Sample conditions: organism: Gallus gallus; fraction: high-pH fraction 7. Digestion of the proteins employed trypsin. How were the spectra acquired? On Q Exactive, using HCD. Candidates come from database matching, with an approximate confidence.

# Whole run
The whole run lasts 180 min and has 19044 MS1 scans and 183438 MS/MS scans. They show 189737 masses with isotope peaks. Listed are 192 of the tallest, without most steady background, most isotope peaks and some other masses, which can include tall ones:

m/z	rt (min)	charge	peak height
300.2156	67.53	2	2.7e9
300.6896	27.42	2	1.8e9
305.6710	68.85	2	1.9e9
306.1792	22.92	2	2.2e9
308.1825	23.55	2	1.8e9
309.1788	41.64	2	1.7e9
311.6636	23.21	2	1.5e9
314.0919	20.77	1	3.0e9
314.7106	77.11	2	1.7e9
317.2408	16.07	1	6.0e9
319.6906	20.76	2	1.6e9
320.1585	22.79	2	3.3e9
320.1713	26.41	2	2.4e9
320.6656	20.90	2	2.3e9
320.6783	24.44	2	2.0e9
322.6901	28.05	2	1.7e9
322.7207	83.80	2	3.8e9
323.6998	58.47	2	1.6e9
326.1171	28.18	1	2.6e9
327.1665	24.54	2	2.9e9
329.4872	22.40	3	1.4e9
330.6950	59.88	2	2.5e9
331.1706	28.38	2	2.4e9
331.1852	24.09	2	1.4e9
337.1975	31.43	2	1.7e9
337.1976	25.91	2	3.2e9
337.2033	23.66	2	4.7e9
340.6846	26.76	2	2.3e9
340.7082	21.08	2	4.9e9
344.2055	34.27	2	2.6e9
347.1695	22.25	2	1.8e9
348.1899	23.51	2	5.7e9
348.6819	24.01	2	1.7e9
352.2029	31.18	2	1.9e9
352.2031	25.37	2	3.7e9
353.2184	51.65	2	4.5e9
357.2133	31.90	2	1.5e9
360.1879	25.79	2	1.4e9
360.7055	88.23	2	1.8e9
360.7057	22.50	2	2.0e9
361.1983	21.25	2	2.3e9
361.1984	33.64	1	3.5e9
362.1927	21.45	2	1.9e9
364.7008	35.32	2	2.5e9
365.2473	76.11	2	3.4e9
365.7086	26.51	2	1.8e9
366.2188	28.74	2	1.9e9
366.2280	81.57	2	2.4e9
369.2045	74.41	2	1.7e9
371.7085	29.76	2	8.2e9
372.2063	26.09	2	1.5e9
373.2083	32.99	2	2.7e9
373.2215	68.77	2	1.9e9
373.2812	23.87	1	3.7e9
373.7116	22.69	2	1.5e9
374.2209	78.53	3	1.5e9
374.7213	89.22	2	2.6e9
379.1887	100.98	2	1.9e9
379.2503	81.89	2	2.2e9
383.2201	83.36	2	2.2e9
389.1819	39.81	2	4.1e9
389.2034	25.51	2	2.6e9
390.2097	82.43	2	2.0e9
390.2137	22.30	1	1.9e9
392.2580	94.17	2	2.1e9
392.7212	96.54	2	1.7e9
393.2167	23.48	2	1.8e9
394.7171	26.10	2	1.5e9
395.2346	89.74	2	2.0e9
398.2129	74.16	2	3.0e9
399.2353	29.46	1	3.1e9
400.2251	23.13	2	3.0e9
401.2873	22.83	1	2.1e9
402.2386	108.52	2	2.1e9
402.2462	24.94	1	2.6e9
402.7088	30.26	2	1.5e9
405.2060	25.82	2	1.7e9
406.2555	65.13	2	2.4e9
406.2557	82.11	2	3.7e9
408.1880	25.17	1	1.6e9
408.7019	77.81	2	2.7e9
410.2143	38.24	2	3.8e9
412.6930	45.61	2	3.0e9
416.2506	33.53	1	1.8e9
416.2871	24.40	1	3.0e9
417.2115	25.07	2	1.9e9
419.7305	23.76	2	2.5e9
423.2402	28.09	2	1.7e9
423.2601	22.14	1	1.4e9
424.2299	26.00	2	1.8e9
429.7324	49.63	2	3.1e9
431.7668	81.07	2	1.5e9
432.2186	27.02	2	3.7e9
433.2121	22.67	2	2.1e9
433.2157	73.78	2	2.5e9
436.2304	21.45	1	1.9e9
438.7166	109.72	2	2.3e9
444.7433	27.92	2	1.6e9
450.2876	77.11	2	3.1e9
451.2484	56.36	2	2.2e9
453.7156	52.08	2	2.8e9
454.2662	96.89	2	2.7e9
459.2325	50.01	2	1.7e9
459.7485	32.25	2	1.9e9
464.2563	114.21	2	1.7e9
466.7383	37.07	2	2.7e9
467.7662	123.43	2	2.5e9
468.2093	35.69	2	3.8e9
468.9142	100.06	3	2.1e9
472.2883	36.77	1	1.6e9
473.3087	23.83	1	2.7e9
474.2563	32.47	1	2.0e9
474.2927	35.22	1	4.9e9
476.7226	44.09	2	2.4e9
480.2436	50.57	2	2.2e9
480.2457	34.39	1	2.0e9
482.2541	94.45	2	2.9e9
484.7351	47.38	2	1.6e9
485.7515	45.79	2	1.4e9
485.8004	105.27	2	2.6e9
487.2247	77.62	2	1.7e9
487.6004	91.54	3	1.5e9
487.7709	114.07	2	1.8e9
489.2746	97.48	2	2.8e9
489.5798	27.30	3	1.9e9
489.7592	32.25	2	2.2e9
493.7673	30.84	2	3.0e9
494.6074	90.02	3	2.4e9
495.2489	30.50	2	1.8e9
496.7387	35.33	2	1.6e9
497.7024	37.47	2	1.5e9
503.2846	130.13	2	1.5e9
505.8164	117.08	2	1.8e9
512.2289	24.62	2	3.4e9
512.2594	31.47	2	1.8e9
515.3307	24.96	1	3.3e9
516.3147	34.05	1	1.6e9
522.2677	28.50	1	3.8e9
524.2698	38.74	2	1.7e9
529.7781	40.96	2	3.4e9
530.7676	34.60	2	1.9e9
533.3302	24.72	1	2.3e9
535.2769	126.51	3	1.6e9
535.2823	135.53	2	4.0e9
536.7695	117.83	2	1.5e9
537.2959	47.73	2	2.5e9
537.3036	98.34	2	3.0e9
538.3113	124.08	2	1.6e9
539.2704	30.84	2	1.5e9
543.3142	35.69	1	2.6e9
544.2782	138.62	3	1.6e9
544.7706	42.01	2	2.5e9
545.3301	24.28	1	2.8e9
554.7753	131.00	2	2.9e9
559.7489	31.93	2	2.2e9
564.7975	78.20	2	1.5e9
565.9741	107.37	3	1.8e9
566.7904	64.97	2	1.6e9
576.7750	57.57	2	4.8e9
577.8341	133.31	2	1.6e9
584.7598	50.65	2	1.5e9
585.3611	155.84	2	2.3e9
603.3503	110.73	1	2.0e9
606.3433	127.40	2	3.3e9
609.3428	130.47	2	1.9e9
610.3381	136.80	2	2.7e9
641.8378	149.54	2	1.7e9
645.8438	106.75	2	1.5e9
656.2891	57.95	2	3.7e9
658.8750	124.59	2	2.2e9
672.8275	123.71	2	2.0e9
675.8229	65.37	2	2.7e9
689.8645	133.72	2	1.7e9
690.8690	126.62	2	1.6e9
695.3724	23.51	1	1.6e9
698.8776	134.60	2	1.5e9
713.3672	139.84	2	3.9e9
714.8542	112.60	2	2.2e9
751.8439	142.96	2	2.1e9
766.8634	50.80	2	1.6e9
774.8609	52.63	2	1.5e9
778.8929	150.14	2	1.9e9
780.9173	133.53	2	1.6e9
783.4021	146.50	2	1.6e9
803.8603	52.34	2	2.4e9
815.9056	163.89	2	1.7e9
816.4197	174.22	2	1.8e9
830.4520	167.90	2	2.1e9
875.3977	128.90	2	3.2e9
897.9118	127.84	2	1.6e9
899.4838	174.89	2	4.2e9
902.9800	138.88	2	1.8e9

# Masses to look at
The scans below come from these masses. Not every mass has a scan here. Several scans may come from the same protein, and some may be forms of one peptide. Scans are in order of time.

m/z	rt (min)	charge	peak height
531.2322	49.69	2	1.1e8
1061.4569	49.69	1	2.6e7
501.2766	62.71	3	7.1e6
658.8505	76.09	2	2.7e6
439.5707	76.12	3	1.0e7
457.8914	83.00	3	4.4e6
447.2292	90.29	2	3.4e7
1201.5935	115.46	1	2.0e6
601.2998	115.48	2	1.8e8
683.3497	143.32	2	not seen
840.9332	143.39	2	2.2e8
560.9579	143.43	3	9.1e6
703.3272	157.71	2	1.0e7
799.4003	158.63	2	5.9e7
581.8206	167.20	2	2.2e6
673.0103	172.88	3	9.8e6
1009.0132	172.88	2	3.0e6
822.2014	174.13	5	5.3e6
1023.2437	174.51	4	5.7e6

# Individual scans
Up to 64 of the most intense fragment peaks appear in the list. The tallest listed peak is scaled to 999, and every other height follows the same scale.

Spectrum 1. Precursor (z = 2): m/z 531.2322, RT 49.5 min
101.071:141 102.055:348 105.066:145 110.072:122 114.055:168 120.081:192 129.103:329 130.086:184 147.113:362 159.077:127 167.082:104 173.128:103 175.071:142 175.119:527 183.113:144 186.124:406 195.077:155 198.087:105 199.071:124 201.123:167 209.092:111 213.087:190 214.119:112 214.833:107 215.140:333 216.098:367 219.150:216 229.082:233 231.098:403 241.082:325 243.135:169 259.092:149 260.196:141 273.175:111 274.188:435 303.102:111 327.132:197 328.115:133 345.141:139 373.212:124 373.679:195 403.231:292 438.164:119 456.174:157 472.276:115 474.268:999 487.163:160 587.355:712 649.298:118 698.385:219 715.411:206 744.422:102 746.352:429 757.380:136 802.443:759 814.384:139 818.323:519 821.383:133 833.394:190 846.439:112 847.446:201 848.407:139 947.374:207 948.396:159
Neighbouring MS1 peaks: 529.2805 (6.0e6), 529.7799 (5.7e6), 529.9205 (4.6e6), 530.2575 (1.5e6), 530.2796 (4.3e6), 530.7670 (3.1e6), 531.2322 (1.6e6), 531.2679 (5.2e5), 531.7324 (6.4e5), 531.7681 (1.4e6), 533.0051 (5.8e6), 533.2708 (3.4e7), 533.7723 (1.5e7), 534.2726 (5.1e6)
Ranking:
1. [Acetyl]-ADSPNC[Carbamidomethyl]DLK (prob. 90%)
Protein: Tryptophan--tRNA ligase, cytoplasmic (WARS, E1C2Z5)
Ion assignments: 147.113 is y1, 260.196 is y2, 649.298 is y5, 746.352 is y6, 373.679 is y6++, 114.055 is b1, 229.082 is b2, 129.103 is y1-H2O, 130.086 is y1-NH3

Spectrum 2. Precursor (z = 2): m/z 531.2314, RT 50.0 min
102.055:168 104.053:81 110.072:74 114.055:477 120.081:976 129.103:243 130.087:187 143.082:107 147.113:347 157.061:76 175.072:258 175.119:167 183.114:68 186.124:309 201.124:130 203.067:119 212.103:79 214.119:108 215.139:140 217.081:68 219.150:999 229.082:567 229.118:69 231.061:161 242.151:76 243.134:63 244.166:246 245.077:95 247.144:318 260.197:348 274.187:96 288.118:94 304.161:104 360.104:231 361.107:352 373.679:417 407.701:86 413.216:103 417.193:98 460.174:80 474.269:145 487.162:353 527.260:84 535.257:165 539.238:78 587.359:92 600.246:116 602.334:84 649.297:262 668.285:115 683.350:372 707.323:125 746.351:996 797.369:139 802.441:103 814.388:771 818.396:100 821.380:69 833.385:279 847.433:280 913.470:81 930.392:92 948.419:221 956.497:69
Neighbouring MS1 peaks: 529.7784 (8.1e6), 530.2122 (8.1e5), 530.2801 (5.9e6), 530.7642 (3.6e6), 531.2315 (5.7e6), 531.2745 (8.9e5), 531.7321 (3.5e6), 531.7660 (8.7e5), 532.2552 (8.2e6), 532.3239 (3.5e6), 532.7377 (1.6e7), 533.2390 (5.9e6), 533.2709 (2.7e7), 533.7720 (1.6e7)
The same precursor as scan 1. The peaks in common include scan 1's b1, b2, y1, y2, y5, y6 and y6++.
Ranking:
1. [Acetyl]-ADSPNC[Carbamidomethyl]DLK (prob. 99%)
Protein: Tryptophan--tRNA ligase, cytoplasmic (WARS, E1C2Z5)
Ion assignments: 147.113 is y1, 260.197 is y2, 535.257 is y4, 649.297 is y5, 746.351 is y6, 373.679 is y6++, 833.385 is y7, 417.193 is y7++, 948.419 is y8, 114.055 is b1, 229.082 is b2, 129.103 is y1-H2O, 130.087 is y1-NH3, 930.392 is y8-H2O, 288.118 is a3, 487.162 is int(PNC[Carbamidomethyl]D), 600.246 is int(PNC[Carbamidomethyl]DL)

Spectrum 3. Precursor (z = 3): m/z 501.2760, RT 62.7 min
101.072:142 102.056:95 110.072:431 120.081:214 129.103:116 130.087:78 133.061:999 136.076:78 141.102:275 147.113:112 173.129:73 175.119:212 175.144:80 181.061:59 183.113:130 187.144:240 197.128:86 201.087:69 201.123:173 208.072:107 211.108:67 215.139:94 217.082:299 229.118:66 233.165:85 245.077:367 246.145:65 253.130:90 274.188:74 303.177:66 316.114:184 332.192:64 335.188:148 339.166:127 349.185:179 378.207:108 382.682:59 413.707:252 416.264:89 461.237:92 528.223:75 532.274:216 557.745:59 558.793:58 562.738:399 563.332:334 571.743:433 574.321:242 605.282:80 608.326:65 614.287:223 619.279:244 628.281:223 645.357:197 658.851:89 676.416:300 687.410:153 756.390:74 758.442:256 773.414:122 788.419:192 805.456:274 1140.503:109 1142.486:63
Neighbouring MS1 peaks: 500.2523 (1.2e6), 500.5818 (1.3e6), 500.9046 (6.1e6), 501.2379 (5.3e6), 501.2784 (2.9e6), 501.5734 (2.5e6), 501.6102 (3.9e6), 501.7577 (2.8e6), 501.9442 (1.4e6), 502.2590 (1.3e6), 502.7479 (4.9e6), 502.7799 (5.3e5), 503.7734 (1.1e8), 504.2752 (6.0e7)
Ranking:
1. K[Carbamidomethyl]TVSSHEIFLQR (prob. 85%)
Protein: Sorting nexin (SNX5, F1P337)
Ion assignments: 175.119 is y1, 303.177 is y2, 416.264 is y3, 563.332 is y4, 676.416 is y5, 805.456 is y6, 558.793 is y9++, 608.326 is y10++, 658.851 is y11++, 349.185 is b6++, 413.707 is b7++, 788.419 is y6-NH3, 461.237 is b8-H2O++, 101.072 is imm Q, 102.056 is imm E, 110.072 is imm H, 120.081 is imm F

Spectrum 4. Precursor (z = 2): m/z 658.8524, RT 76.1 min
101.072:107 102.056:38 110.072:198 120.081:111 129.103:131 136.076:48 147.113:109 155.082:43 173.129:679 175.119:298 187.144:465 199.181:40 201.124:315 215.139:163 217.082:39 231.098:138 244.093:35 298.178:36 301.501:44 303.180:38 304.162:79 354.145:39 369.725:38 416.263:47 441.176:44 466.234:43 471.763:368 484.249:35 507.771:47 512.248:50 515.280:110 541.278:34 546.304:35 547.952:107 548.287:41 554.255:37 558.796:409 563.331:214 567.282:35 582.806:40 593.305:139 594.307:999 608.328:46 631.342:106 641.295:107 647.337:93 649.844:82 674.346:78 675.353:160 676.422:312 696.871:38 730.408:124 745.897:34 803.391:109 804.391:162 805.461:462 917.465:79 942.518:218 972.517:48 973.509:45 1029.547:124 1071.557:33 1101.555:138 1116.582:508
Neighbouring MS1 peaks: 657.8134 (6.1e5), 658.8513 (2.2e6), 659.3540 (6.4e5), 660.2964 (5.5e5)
Compared with scan 3, this peptide measures about 185.12 Da lighter. Shared peaks include that scan's y1, y2, y3, y4, y5, y6, y9++ and y10++.
Ranking:
1. TVSSHEIFLQR (prob. 99%)
Protein: Sorting nexin (SNX5, F1P337)
Ion assignments: 175.119 is y1, 303.180 is y2, 416.263 is y3, 563.331 is y4, 676.422 is y5, 805.461 is y6, 942.518 is y7, 471.763 is y7++, 1029.547 is y8, 515.280 is y8++, 1116.582 is y9, 558.796 is y9++, 608.328 is y10++, 201.124 is b2, 512.248 is b5, 641.295 is b6, 507.771 is b9++, 546.304 is y4-NH3, 173.129 is a2, 484.249 is a5, 649.844 is precursor-H2O++, 354.145 is int(SHE), 441.176 is int(SSHE), 101.072 is imm Q, 102.056 is imm E, 110.072 is imm H, 120.081 is imm F

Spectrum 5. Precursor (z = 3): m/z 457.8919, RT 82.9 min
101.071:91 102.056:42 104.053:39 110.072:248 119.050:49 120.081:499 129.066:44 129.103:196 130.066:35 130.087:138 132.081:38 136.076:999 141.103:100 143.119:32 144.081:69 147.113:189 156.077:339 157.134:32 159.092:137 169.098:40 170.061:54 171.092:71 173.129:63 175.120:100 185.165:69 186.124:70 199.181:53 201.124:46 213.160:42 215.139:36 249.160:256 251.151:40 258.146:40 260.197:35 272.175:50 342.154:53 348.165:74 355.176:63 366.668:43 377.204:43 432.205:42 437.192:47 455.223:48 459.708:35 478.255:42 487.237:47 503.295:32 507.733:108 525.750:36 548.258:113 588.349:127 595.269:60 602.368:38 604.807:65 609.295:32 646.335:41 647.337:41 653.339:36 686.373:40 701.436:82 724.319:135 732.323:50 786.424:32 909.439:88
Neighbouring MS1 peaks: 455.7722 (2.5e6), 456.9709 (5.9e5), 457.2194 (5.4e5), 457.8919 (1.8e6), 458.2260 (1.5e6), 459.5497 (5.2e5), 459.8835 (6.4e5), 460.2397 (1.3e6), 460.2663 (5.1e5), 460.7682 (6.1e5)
Ranking:
1. YLWK[Carbamidomethyl]DMTTEK (prob. 75%)
Protein: Tryptophan--tRNA ligase, cytoplasmic (WARS, E1C2Z5), if the peptide is right
Ion assignments: 147.113 is y1, 377.204 is y3, 478.255 is y4, 609.295 is y5, 724.319 is y6, 909.439 is y7, 455.223 is y7++, 548.258 is y8++, 604.807 is y9++, 129.103 is y1-H2O, 130.087 is y1-NH3, 258.146 is y2-H2O, 130.066 is y2-NH3++, 249.160 is a2, 102.056 is imm E, 104.053 is imm M, 136.076 is imm Y, 159.092 is imm W

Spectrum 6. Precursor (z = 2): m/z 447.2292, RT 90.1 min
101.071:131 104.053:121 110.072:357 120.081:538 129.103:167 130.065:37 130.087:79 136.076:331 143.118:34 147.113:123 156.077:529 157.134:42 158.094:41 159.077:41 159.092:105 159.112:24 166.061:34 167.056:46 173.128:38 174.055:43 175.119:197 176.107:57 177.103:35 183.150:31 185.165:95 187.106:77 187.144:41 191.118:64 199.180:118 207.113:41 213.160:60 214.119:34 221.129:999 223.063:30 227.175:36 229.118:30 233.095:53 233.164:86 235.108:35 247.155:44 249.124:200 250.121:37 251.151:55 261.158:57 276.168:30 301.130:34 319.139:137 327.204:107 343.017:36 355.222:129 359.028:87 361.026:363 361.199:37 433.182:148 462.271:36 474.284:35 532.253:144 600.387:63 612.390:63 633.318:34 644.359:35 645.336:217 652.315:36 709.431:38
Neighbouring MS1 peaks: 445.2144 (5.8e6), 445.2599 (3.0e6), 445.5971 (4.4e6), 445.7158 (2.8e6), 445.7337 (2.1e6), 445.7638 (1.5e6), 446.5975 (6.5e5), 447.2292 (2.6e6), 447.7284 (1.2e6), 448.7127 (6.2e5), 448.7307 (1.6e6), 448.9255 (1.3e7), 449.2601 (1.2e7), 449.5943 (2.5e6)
Ranking:
1. TFLVNYH (prob. 95%)
Protein: Sorting nexin (SNX5, F1P337)
Ion assignments: 156.077 is y1, 319.139 is y2, 433.182 is y3, 532.253 is y4, 645.336 is y5, 249.124 is b2, 301.130 is y2-H2O, 221.129 is a2, 185.165 is int(LV-CO), 213.160 is int(LV), 214.119 is int(VN), 233.164 is int(FL-CO), 261.158 is int(FL), 327.204 is int(LVN), 110.072 is imm H, 120.081 is imm F, 136.076 is imm Y

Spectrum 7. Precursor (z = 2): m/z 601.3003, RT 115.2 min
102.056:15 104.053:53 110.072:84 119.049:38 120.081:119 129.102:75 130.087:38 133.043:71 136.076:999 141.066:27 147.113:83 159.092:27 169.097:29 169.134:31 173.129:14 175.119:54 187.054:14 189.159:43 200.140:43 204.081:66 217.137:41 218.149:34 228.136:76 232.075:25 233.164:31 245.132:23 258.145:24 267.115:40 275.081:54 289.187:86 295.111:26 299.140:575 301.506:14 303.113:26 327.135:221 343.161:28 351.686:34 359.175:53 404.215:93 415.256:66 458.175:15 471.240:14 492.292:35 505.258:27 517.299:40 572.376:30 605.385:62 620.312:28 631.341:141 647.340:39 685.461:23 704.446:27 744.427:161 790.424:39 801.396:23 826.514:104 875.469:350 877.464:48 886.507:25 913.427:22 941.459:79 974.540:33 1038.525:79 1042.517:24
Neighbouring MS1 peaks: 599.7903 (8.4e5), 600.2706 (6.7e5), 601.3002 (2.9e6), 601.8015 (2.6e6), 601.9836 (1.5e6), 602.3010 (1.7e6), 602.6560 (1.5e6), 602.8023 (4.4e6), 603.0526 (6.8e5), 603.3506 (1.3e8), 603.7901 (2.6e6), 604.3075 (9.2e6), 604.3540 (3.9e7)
Ranking:
1. YYMLNIDAAK (prob. 99%)
Protein: Sorting nexin (SNX5, F1P337)
Ion assignments: 147.113 is y1, 218.149 is y2, 289.187 is y3, 404.215 is y4, 517.299 is y5, 631.341 is y6, 744.427 is y7, 875.469 is y8, 1038.525 is y9, 327.135 is b2, 458.175 is b3, 129.102 is y1-H2O, 130.087 is y1-NH3, 200.140 is y2-H2O, 299.140 is a2, 217.137 is int(ML-CO), 228.136 is int(LN), 245.132 is int(ML), 267.115 is int(YM-CO), 295.111 is int(YM), 343.161 is int(NID), 359.175 is int(MLN), 104.053 is imm M, 136.076 is imm Y

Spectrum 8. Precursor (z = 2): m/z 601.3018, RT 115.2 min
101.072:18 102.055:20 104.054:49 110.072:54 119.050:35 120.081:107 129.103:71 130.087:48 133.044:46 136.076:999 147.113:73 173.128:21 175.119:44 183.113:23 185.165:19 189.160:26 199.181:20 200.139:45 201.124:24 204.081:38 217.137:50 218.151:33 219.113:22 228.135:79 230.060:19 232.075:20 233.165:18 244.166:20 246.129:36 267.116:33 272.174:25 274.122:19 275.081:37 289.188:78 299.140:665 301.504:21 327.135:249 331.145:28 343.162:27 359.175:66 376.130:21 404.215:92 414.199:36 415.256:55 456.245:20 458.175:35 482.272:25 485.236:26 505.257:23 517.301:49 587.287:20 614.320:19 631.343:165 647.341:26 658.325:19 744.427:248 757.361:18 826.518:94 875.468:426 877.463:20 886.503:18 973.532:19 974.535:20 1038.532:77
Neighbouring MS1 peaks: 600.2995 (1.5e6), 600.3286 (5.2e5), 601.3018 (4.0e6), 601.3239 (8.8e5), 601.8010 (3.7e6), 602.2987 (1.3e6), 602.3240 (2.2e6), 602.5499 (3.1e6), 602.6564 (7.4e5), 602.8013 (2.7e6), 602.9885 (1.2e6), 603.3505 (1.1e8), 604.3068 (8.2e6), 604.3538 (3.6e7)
Same precursor as scan 7 and at about the same time. Recurring here: that scan's y2, y3, y4, y5, y6, y7, y8 and y9.
Ranking:
1. YYMLNIDAAK (prob. 99%)
Protein: Sorting nexin (SNX5, F1P337)
Ion assignments: 147.113 is y1, 218.151 is y2, 289.188 is y3, 404.215 is y4, 517.301 is y5, 631.343 is y6, 744.427 is y7, 875.468 is y8, 1038.532 is y9, 327.135 is b2, 458.175 is b3, 129.103 is y1-H2O, 130.087 is y1-NH3, 200.139 is y2-H2O, 201.124 is y2-NH3, 614.320 is y6-NH3, 299.140 is a2, 228.135 is int(LN), 343.162 is int(NID), 359.175 is int(MLN), 414.199 is int(NIDA), 456.245 is int(LNID), 104.054 is imm M, 136.076 is imm Y

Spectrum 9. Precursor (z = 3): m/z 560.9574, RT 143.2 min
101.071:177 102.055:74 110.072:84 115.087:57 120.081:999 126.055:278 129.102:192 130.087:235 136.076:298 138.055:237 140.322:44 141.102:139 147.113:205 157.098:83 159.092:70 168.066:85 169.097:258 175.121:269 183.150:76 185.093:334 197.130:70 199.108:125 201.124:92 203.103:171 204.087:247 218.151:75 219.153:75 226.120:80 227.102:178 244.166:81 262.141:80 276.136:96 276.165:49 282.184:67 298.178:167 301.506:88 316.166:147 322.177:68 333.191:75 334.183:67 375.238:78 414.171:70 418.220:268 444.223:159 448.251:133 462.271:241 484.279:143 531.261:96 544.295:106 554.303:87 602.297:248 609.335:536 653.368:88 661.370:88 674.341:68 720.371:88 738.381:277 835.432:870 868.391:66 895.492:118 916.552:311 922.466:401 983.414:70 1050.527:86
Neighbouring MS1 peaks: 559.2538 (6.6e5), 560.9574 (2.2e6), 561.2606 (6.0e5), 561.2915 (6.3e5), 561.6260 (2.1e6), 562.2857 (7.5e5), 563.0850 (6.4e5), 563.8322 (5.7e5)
Ranking:
1. TTLPAFQSPEFSVTR (prob. 99%)
Protein: Sorting nexin (SNX5, F1P337)
Ion assignments: 175.121 is y1, 276.165 is y2, 375.238 is y3, 462.271 is y4, 609.335 is y5, 738.381 is y6, 835.432 is y7, 418.220 is y7++, 922.466 is y8, 1050.527 is y9, 203.103 is b2, 484.279 is b5, 720.371 is y6-H2O, 674.341 is y12-H2O++, 185.093 is b2-H2O, 298.178 is b3-H2O, 141.102 is int(PA-CO), 169.097 is int(PA), 199.108 is int(PE-CO), 201.124 is int(VT), 227.102 is int(PE), 276.136 is int(FQ), 282.184 is int(LPA), 316.166 is int(PAF), 444.223 is int(PAFQ), 531.261 is int(PAFQS), 101.071 is imm Q, 102.055 is imm E, 120.081 is imm F

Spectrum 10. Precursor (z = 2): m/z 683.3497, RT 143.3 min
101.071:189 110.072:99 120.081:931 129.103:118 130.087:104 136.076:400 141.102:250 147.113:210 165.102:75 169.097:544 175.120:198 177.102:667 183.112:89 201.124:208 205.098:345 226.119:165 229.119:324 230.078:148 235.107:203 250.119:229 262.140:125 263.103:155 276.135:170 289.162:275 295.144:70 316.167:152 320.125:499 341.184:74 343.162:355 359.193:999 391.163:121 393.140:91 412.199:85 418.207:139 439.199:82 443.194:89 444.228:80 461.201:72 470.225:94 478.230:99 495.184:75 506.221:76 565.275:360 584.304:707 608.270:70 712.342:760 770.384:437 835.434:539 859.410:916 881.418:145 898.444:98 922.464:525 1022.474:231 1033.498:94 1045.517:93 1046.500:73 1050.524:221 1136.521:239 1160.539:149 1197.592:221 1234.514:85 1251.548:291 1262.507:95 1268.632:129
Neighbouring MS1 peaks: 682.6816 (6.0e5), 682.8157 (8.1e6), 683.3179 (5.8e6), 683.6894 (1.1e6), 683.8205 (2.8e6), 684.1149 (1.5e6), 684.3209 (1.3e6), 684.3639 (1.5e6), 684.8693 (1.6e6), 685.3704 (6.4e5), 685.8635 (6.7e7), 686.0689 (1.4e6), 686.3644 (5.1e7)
Compared with scan 9, this peptide measures about 315.17 Da lighter. Recurring here: that scan's y1, y7, y8 and y9.
Ranking:
1. PAFQSPEFSVTR (prob. 90%)
Protein: Sorting nexin (SNX5, F1P337)
Ion assignments: 175.120 is y1, 835.434 is y7, 922.464 is y8, 1050.524 is y9, 1197.592 is y10, 1268.632 is y11, 169.097 is b2, 316.167 is b3, 444.228 is b4, 1033.498 is y9-NH3, 141.102 is a2, 101.071 is imm Q, 120.081 is imm F

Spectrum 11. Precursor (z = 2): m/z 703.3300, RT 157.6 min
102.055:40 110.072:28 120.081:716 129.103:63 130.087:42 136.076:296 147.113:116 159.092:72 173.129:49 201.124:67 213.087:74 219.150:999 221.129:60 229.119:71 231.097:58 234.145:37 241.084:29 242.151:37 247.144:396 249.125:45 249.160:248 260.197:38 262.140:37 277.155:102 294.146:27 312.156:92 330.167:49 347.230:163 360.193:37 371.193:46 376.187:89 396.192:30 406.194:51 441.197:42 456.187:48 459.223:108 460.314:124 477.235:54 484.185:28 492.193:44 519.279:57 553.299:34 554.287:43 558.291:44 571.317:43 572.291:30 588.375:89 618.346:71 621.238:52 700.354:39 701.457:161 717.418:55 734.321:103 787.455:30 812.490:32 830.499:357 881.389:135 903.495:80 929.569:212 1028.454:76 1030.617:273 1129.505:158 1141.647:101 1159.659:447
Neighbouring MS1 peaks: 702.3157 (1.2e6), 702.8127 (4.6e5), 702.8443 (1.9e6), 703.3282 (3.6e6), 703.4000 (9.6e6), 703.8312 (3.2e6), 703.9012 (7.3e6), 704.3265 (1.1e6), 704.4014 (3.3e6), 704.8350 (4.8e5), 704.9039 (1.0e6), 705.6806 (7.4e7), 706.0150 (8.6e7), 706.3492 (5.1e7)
Ranking:
1. YLTFFLEDDDK (prob. 99%)
Protein: Tryptophan--tRNA ligase, cytoplasmic (WARS, E1C2Z5)
Ion assignments: 147.113 is y1, 262.140 is y2, 492.193 is y4, 621.238 is y5, 734.321 is y6, 881.389 is y7, 441.197 is y7++, 1028.454 is y8, 1129.505 is y9, 277.155 is b2, 129.103 is y1-H2O, 130.087 is y1-NH3, 360.193 is b3-H2O, 249.160 is a2, 396.192 is int(TFF), 102.055 is imm E, 120.081 is imm F, 136.076 is imm Y

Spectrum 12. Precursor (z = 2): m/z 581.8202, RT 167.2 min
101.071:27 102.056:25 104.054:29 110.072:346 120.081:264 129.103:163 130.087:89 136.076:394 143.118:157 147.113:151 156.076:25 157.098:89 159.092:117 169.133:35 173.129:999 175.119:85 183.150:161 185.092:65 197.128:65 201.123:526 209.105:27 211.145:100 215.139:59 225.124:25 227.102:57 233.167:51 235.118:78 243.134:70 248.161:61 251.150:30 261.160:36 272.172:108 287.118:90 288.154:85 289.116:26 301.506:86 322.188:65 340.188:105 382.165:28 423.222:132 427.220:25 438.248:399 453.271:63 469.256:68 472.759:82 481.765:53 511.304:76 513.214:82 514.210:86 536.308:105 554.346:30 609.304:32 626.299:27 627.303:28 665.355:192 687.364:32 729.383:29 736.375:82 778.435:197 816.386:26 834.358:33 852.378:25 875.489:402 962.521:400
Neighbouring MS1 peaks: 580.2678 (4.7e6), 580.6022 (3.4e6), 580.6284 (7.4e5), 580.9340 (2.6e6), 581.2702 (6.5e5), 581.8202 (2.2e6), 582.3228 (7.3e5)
Ranking:
1. SLSPLQ[Deamidated]LFEK (prob. 99%)
Protein: Tryptophan--tRNA ligase, cytoplasmic (WARS, E1C2Z5)
Ion assignments: 147.113 is y1, 423.222 is y3, 536.308 is y4, 665.355 is y5, 778.435 is y6, 875.489 is y7, 438.248 is y7++, 962.521 is y8, 481.765 is y8++, 201.123 is b2, 288.154 is b3, 129.103 is y1-H2O, 130.087 is y1-NH3, 472.759 is y8-H2O++, 173.129 is a2, 157.098 is int(SP-CO), 183.150 is int(PL-CO), 185.092 is int(SP), 211.145 is int(PL), 215.139 is int(LQ[Deamidated]-CO), 233.167 is int(LF-CO), 243.134 is int(LQ[Deamidated]), 261.160 is int(LF), 340.188 is int(PLQ[Deamidated]), 427.220 is int(SPLQ[Deamidated]), 453.271 is int(PLQ[Deamidated]L), 729.383 is int(PLQ[Deamidated]LFE), 102.056 is imm E, 120.081 is imm F

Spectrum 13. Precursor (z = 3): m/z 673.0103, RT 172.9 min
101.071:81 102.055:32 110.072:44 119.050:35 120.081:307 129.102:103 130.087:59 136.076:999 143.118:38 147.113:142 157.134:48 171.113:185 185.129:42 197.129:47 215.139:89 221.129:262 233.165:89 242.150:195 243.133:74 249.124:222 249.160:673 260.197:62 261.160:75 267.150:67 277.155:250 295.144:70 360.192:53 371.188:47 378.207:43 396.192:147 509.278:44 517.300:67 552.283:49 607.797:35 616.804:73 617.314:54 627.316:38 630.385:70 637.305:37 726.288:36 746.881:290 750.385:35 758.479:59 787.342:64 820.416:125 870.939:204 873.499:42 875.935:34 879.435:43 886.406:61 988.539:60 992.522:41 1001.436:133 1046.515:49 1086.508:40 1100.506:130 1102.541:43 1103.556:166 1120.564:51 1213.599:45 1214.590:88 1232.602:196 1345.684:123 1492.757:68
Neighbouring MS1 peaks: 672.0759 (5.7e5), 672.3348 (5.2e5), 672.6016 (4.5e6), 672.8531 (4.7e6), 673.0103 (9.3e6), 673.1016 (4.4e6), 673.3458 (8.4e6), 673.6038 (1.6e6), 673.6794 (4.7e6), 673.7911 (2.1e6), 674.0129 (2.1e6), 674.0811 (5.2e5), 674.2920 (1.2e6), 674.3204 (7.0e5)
Relative to scan 11, the neutral mass is about 611.36 Da heavier. Recurring here: scan 11's b2 and y1. Shifted by that mass: that scan's y2 to 873.499 (y7 here), y4 to 1103.556 (y9 here), y5 to 1232.602 (y10 here), y6 to 1345.684 (y11 here), y7 to 1492.757 (y12 here).
Ranking:
1. YLTFFLEDDDKLEQLK (prob. 99%)
Protein: Tryptophan--tRNA ligase, cytoplasmic (WARS, E1C2Z5)
Ion assignments: 147.113 is y1, 260.197 is y2, 517.300 is y4, 630.385 is y5, 758.479 is y6, 873.499 is y7, 988.539 is y8, 1103.556 is y9, 552.283 is y9++, 1232.602 is y10, 616.804 is y10++, 1345.684 is y11, 1492.757 is y12, 746.881 is y12++, 820.416 is y13++, 870.939 is y14++, 277.155 is b2, 378.207 is b3, 129.102 is y1-H2O, 130.087 is y1-NH3, 1214.590 is y10-H2O, 607.797 is y10-H2O++, 360.192 is b3-H2O, 249.160 is a2, 197.129 is int(LT-H2O), 215.139 is int(LT), 221.129 is int(TF-CO), 233.165 is int(FL-CO), 242.150 is int(QL), 243.133 is int(LE), 249.124 is int(TF), 261.160 is int(FL), 267.150 is int(FF-CO), 295.144 is int(FF), 396.192 is int(TFF), 509.278 is int(LTFF), 101.071 is imm Q, 102.055 is imm E, 120.081 is imm F, 136.076 is imm Y

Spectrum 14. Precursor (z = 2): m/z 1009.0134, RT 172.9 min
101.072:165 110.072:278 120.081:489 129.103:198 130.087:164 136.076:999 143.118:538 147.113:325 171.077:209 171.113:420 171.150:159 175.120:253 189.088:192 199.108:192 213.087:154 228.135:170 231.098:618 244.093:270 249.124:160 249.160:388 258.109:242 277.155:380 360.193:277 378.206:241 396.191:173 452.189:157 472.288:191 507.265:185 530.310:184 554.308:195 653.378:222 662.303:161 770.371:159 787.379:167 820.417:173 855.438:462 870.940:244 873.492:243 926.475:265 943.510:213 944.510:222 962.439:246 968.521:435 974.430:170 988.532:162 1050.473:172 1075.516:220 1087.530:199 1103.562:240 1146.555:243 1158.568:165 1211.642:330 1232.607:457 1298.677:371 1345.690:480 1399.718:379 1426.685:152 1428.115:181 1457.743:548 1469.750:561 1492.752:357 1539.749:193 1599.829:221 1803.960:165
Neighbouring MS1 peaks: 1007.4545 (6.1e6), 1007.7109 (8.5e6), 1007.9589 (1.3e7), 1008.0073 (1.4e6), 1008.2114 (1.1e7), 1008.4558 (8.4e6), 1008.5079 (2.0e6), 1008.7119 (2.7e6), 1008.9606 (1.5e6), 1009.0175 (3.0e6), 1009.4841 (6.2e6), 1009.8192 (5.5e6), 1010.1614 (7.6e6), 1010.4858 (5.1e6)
The same neutral mass as scan 13, at another charge and at about the same time. Recurring here: scan 13's y1, y8, y9, y10, y11, y12, y13++ and y14++.
Ranking:
1. YLTFFLEDDDKLEQLK (prob. 99%)
Protein: Tryptophan--tRNA ligase, cytoplasmic (WARS, E1C2Z5)
Ion assignments: 147.113 is y1, 988.532 is y8, 1103.562 is y9, 1232.607 is y10, 1345.690 is y11, 1492.752 is y12, 820.417 is y13++, 870.940 is y14++, 277.155 is b2, 378.206 is b3, 129.103 is y1-H2O, 130.087 is y1-NH3, 360.193 is b3-H2O, 507.265 is b4-H2O, 249.160 is a2, 396.191 is int(TFF), 101.072 is imm Q, 120.081 is imm F, 136.076 is imm Y

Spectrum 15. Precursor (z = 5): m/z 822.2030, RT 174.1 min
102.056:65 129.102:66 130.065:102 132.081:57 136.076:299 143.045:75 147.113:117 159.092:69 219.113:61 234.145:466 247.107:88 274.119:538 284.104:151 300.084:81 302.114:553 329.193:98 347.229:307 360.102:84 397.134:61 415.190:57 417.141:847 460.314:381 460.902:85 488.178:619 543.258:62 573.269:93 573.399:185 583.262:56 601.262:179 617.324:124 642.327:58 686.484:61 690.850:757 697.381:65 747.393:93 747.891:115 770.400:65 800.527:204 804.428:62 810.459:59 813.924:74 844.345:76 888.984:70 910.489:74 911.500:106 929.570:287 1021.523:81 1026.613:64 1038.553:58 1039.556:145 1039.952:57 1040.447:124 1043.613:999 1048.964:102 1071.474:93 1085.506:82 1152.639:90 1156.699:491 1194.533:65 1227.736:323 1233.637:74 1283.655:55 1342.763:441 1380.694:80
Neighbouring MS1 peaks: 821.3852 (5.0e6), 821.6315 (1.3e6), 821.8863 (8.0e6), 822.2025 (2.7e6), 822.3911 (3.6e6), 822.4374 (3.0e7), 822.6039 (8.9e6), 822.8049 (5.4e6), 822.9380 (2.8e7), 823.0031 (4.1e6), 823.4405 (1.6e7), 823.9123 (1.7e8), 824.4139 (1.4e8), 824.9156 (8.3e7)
Ranking:
1. QHEDFVWLHDTLSETEEYAGLIIPPAPSKPDFDGPR (prob. 60%)
Protein: Sorting nexin (SNX5, F1P337), if the peptide is right
Ion assignments: 329.193 is y3, 1283.655 is y12, 642.327 is y12++, 1380.694 is y13, 690.850 is y13++, 460.902 is y13+++, 747.393 is y14++, 888.984 is y17++, 1048.964 is b17++, 1194.533 is b20++, 573.269 is y5-H2O, 1039.952 is b17-H2O++, 1040.447 is b17-NH3++, 102.056 is imm E, 136.076 is imm Y, 159.092 is imm W, 747.891 is y14++ 13C
Probable second peptide in the scan: DWDALNENIILLSK (2+), giving 147.113 is y1, 234.145 is y2, 302.114 is b2, 347.229 is y3, 417.141 is b3, 460.314 is y4, 488.178 is b4, 573.399 is y5, 601.262 is b5, 686.484 is y6, 800.527 is y7, 844.345 is b7, 929.570 is y8, 1043.613 is y9, 1071.474 is b9, 1156.699 is y10, 1227.736 is y11, 1342.763 is y12

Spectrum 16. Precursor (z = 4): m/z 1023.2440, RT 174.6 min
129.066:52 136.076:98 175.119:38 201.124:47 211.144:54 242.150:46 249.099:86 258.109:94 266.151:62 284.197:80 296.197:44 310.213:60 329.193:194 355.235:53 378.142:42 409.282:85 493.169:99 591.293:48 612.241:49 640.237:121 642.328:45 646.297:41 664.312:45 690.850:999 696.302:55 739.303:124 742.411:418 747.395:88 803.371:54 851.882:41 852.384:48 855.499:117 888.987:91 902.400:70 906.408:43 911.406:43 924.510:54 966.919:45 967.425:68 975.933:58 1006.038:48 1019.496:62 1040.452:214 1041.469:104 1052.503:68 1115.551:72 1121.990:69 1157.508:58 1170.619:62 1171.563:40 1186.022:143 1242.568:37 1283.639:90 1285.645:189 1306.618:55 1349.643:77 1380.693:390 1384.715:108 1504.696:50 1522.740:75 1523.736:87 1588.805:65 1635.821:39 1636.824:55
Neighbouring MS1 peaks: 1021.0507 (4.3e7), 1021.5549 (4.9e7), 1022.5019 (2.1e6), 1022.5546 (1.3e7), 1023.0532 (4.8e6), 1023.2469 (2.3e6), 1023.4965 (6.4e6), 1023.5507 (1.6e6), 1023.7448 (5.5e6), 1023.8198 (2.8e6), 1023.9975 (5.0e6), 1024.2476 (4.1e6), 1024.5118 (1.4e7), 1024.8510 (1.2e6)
Ranking:
1. [Gln->pyro-Glu]-QHEDFVWLHDTLSETEEYAGLIIPPAPSKPDFDGPR (prob. 99%)
Protein: Sorting nexin (SNX5, F1P337)
Ion assignments: 175.119 is y1, 329.193 is y3, 591.293 is y5, 803.371 is y7, 1115.551 is y10, 1283.639 is y12, 642.328 is y12++, 1380.693 is y13, 690.850 is y13++, 747.395 is y14++, 888.987 is y17++, 924.510 is y18++, 1006.038 is y19++, 249.099 is b2, 378.142 is b3, 493.169 is b4, 640.237 is b5, 739.303 is b6, 696.302 is b11++, 1504.696 is b12, 911.406 is b15++, 975.933 is b16++, 1040.452 is b17++, 1121.990 is b18++, 1157.508 is b19++, 1186.022 is b20++, 851.882 is b14-H2O++, 902.400 is b15-H2O++, 966.919 is b16-H2O++, 967.425 is b16-NH3++, 612.241 is a5, 129.066 is int(AG), 201.124 is int(LS), 211.144 is int(IP), 242.150 is int(AGL), 266.151 is int(PPA), 284.197 is int(GLI), 355.235 is int(AGLI), 136.076 is imm Y, 852.384 is b14-H2O++ 13C

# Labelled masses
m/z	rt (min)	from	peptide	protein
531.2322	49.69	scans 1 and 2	[Acetyl]-ADSPNC[Carbamidomethyl]DLK	WARS
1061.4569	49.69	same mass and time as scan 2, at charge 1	[Acetyl]-ADSPNC[Carbamidomethyl]DLK	WARS
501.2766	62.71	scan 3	K[Carbamidomethyl]TVSSHEIFLQR	SNX5
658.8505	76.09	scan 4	TVSSHEIFLQR	SNX5
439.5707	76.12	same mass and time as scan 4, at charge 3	TVSSHEIFLQR	SNX5
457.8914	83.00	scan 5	YLWK[Carbamidomethyl]DMTTEK (uncertain)	WARS, if the peptide is right
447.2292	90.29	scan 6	TFLVNYH	SNX5
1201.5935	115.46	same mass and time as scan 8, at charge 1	YYMLNIDAAK	SNX5
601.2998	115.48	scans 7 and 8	YYMLNIDAAK	SNX5
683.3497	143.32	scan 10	PAFQSPEFSVTR	SNX5
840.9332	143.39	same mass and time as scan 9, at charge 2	TTLPAFQSPEFSVTR	SNX5
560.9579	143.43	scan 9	TTLPAFQSPEFSVTR	SNX5
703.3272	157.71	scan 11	YLTFFLEDDDK	WARS
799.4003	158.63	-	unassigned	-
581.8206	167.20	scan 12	SLSPLQ[Deamidated]LFEK	WARS
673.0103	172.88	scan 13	YLTFFLEDDDKLEQLK	WARS
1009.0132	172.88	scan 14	YLTFFLEDDDKLEQLK	WARS
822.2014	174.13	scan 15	QHEDFVWLHDTLSETEEYAGLIIPPAPSKPDFDGPR (uncertain)	SNX5, if the peptide is right
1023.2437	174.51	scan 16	[Gln->pyro-Glu]-QHEDFVWLHDTLSETEEYAGLIIPPAPSKPDFDGPR	SNX5

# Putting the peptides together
- Scans 1, 2, 11, 12, 13 and 14: 4 peptides of Tryptophan--tRNA ligase, cytoplasmic (WARS, E1C2Z5). These scans cover residues 2-20 and 405-420 of its 473 residues. Scan 5 may belong here too.
- Scans 3, 4, 6, 7, 8, 9, 10 and 16: 7 peptides of Sorting nexin (SNX5, F1P337). These scans cover residues 47-97, 132-143, 208-214 and 291-300 of its 397 residues. Scan 15 may belong here too.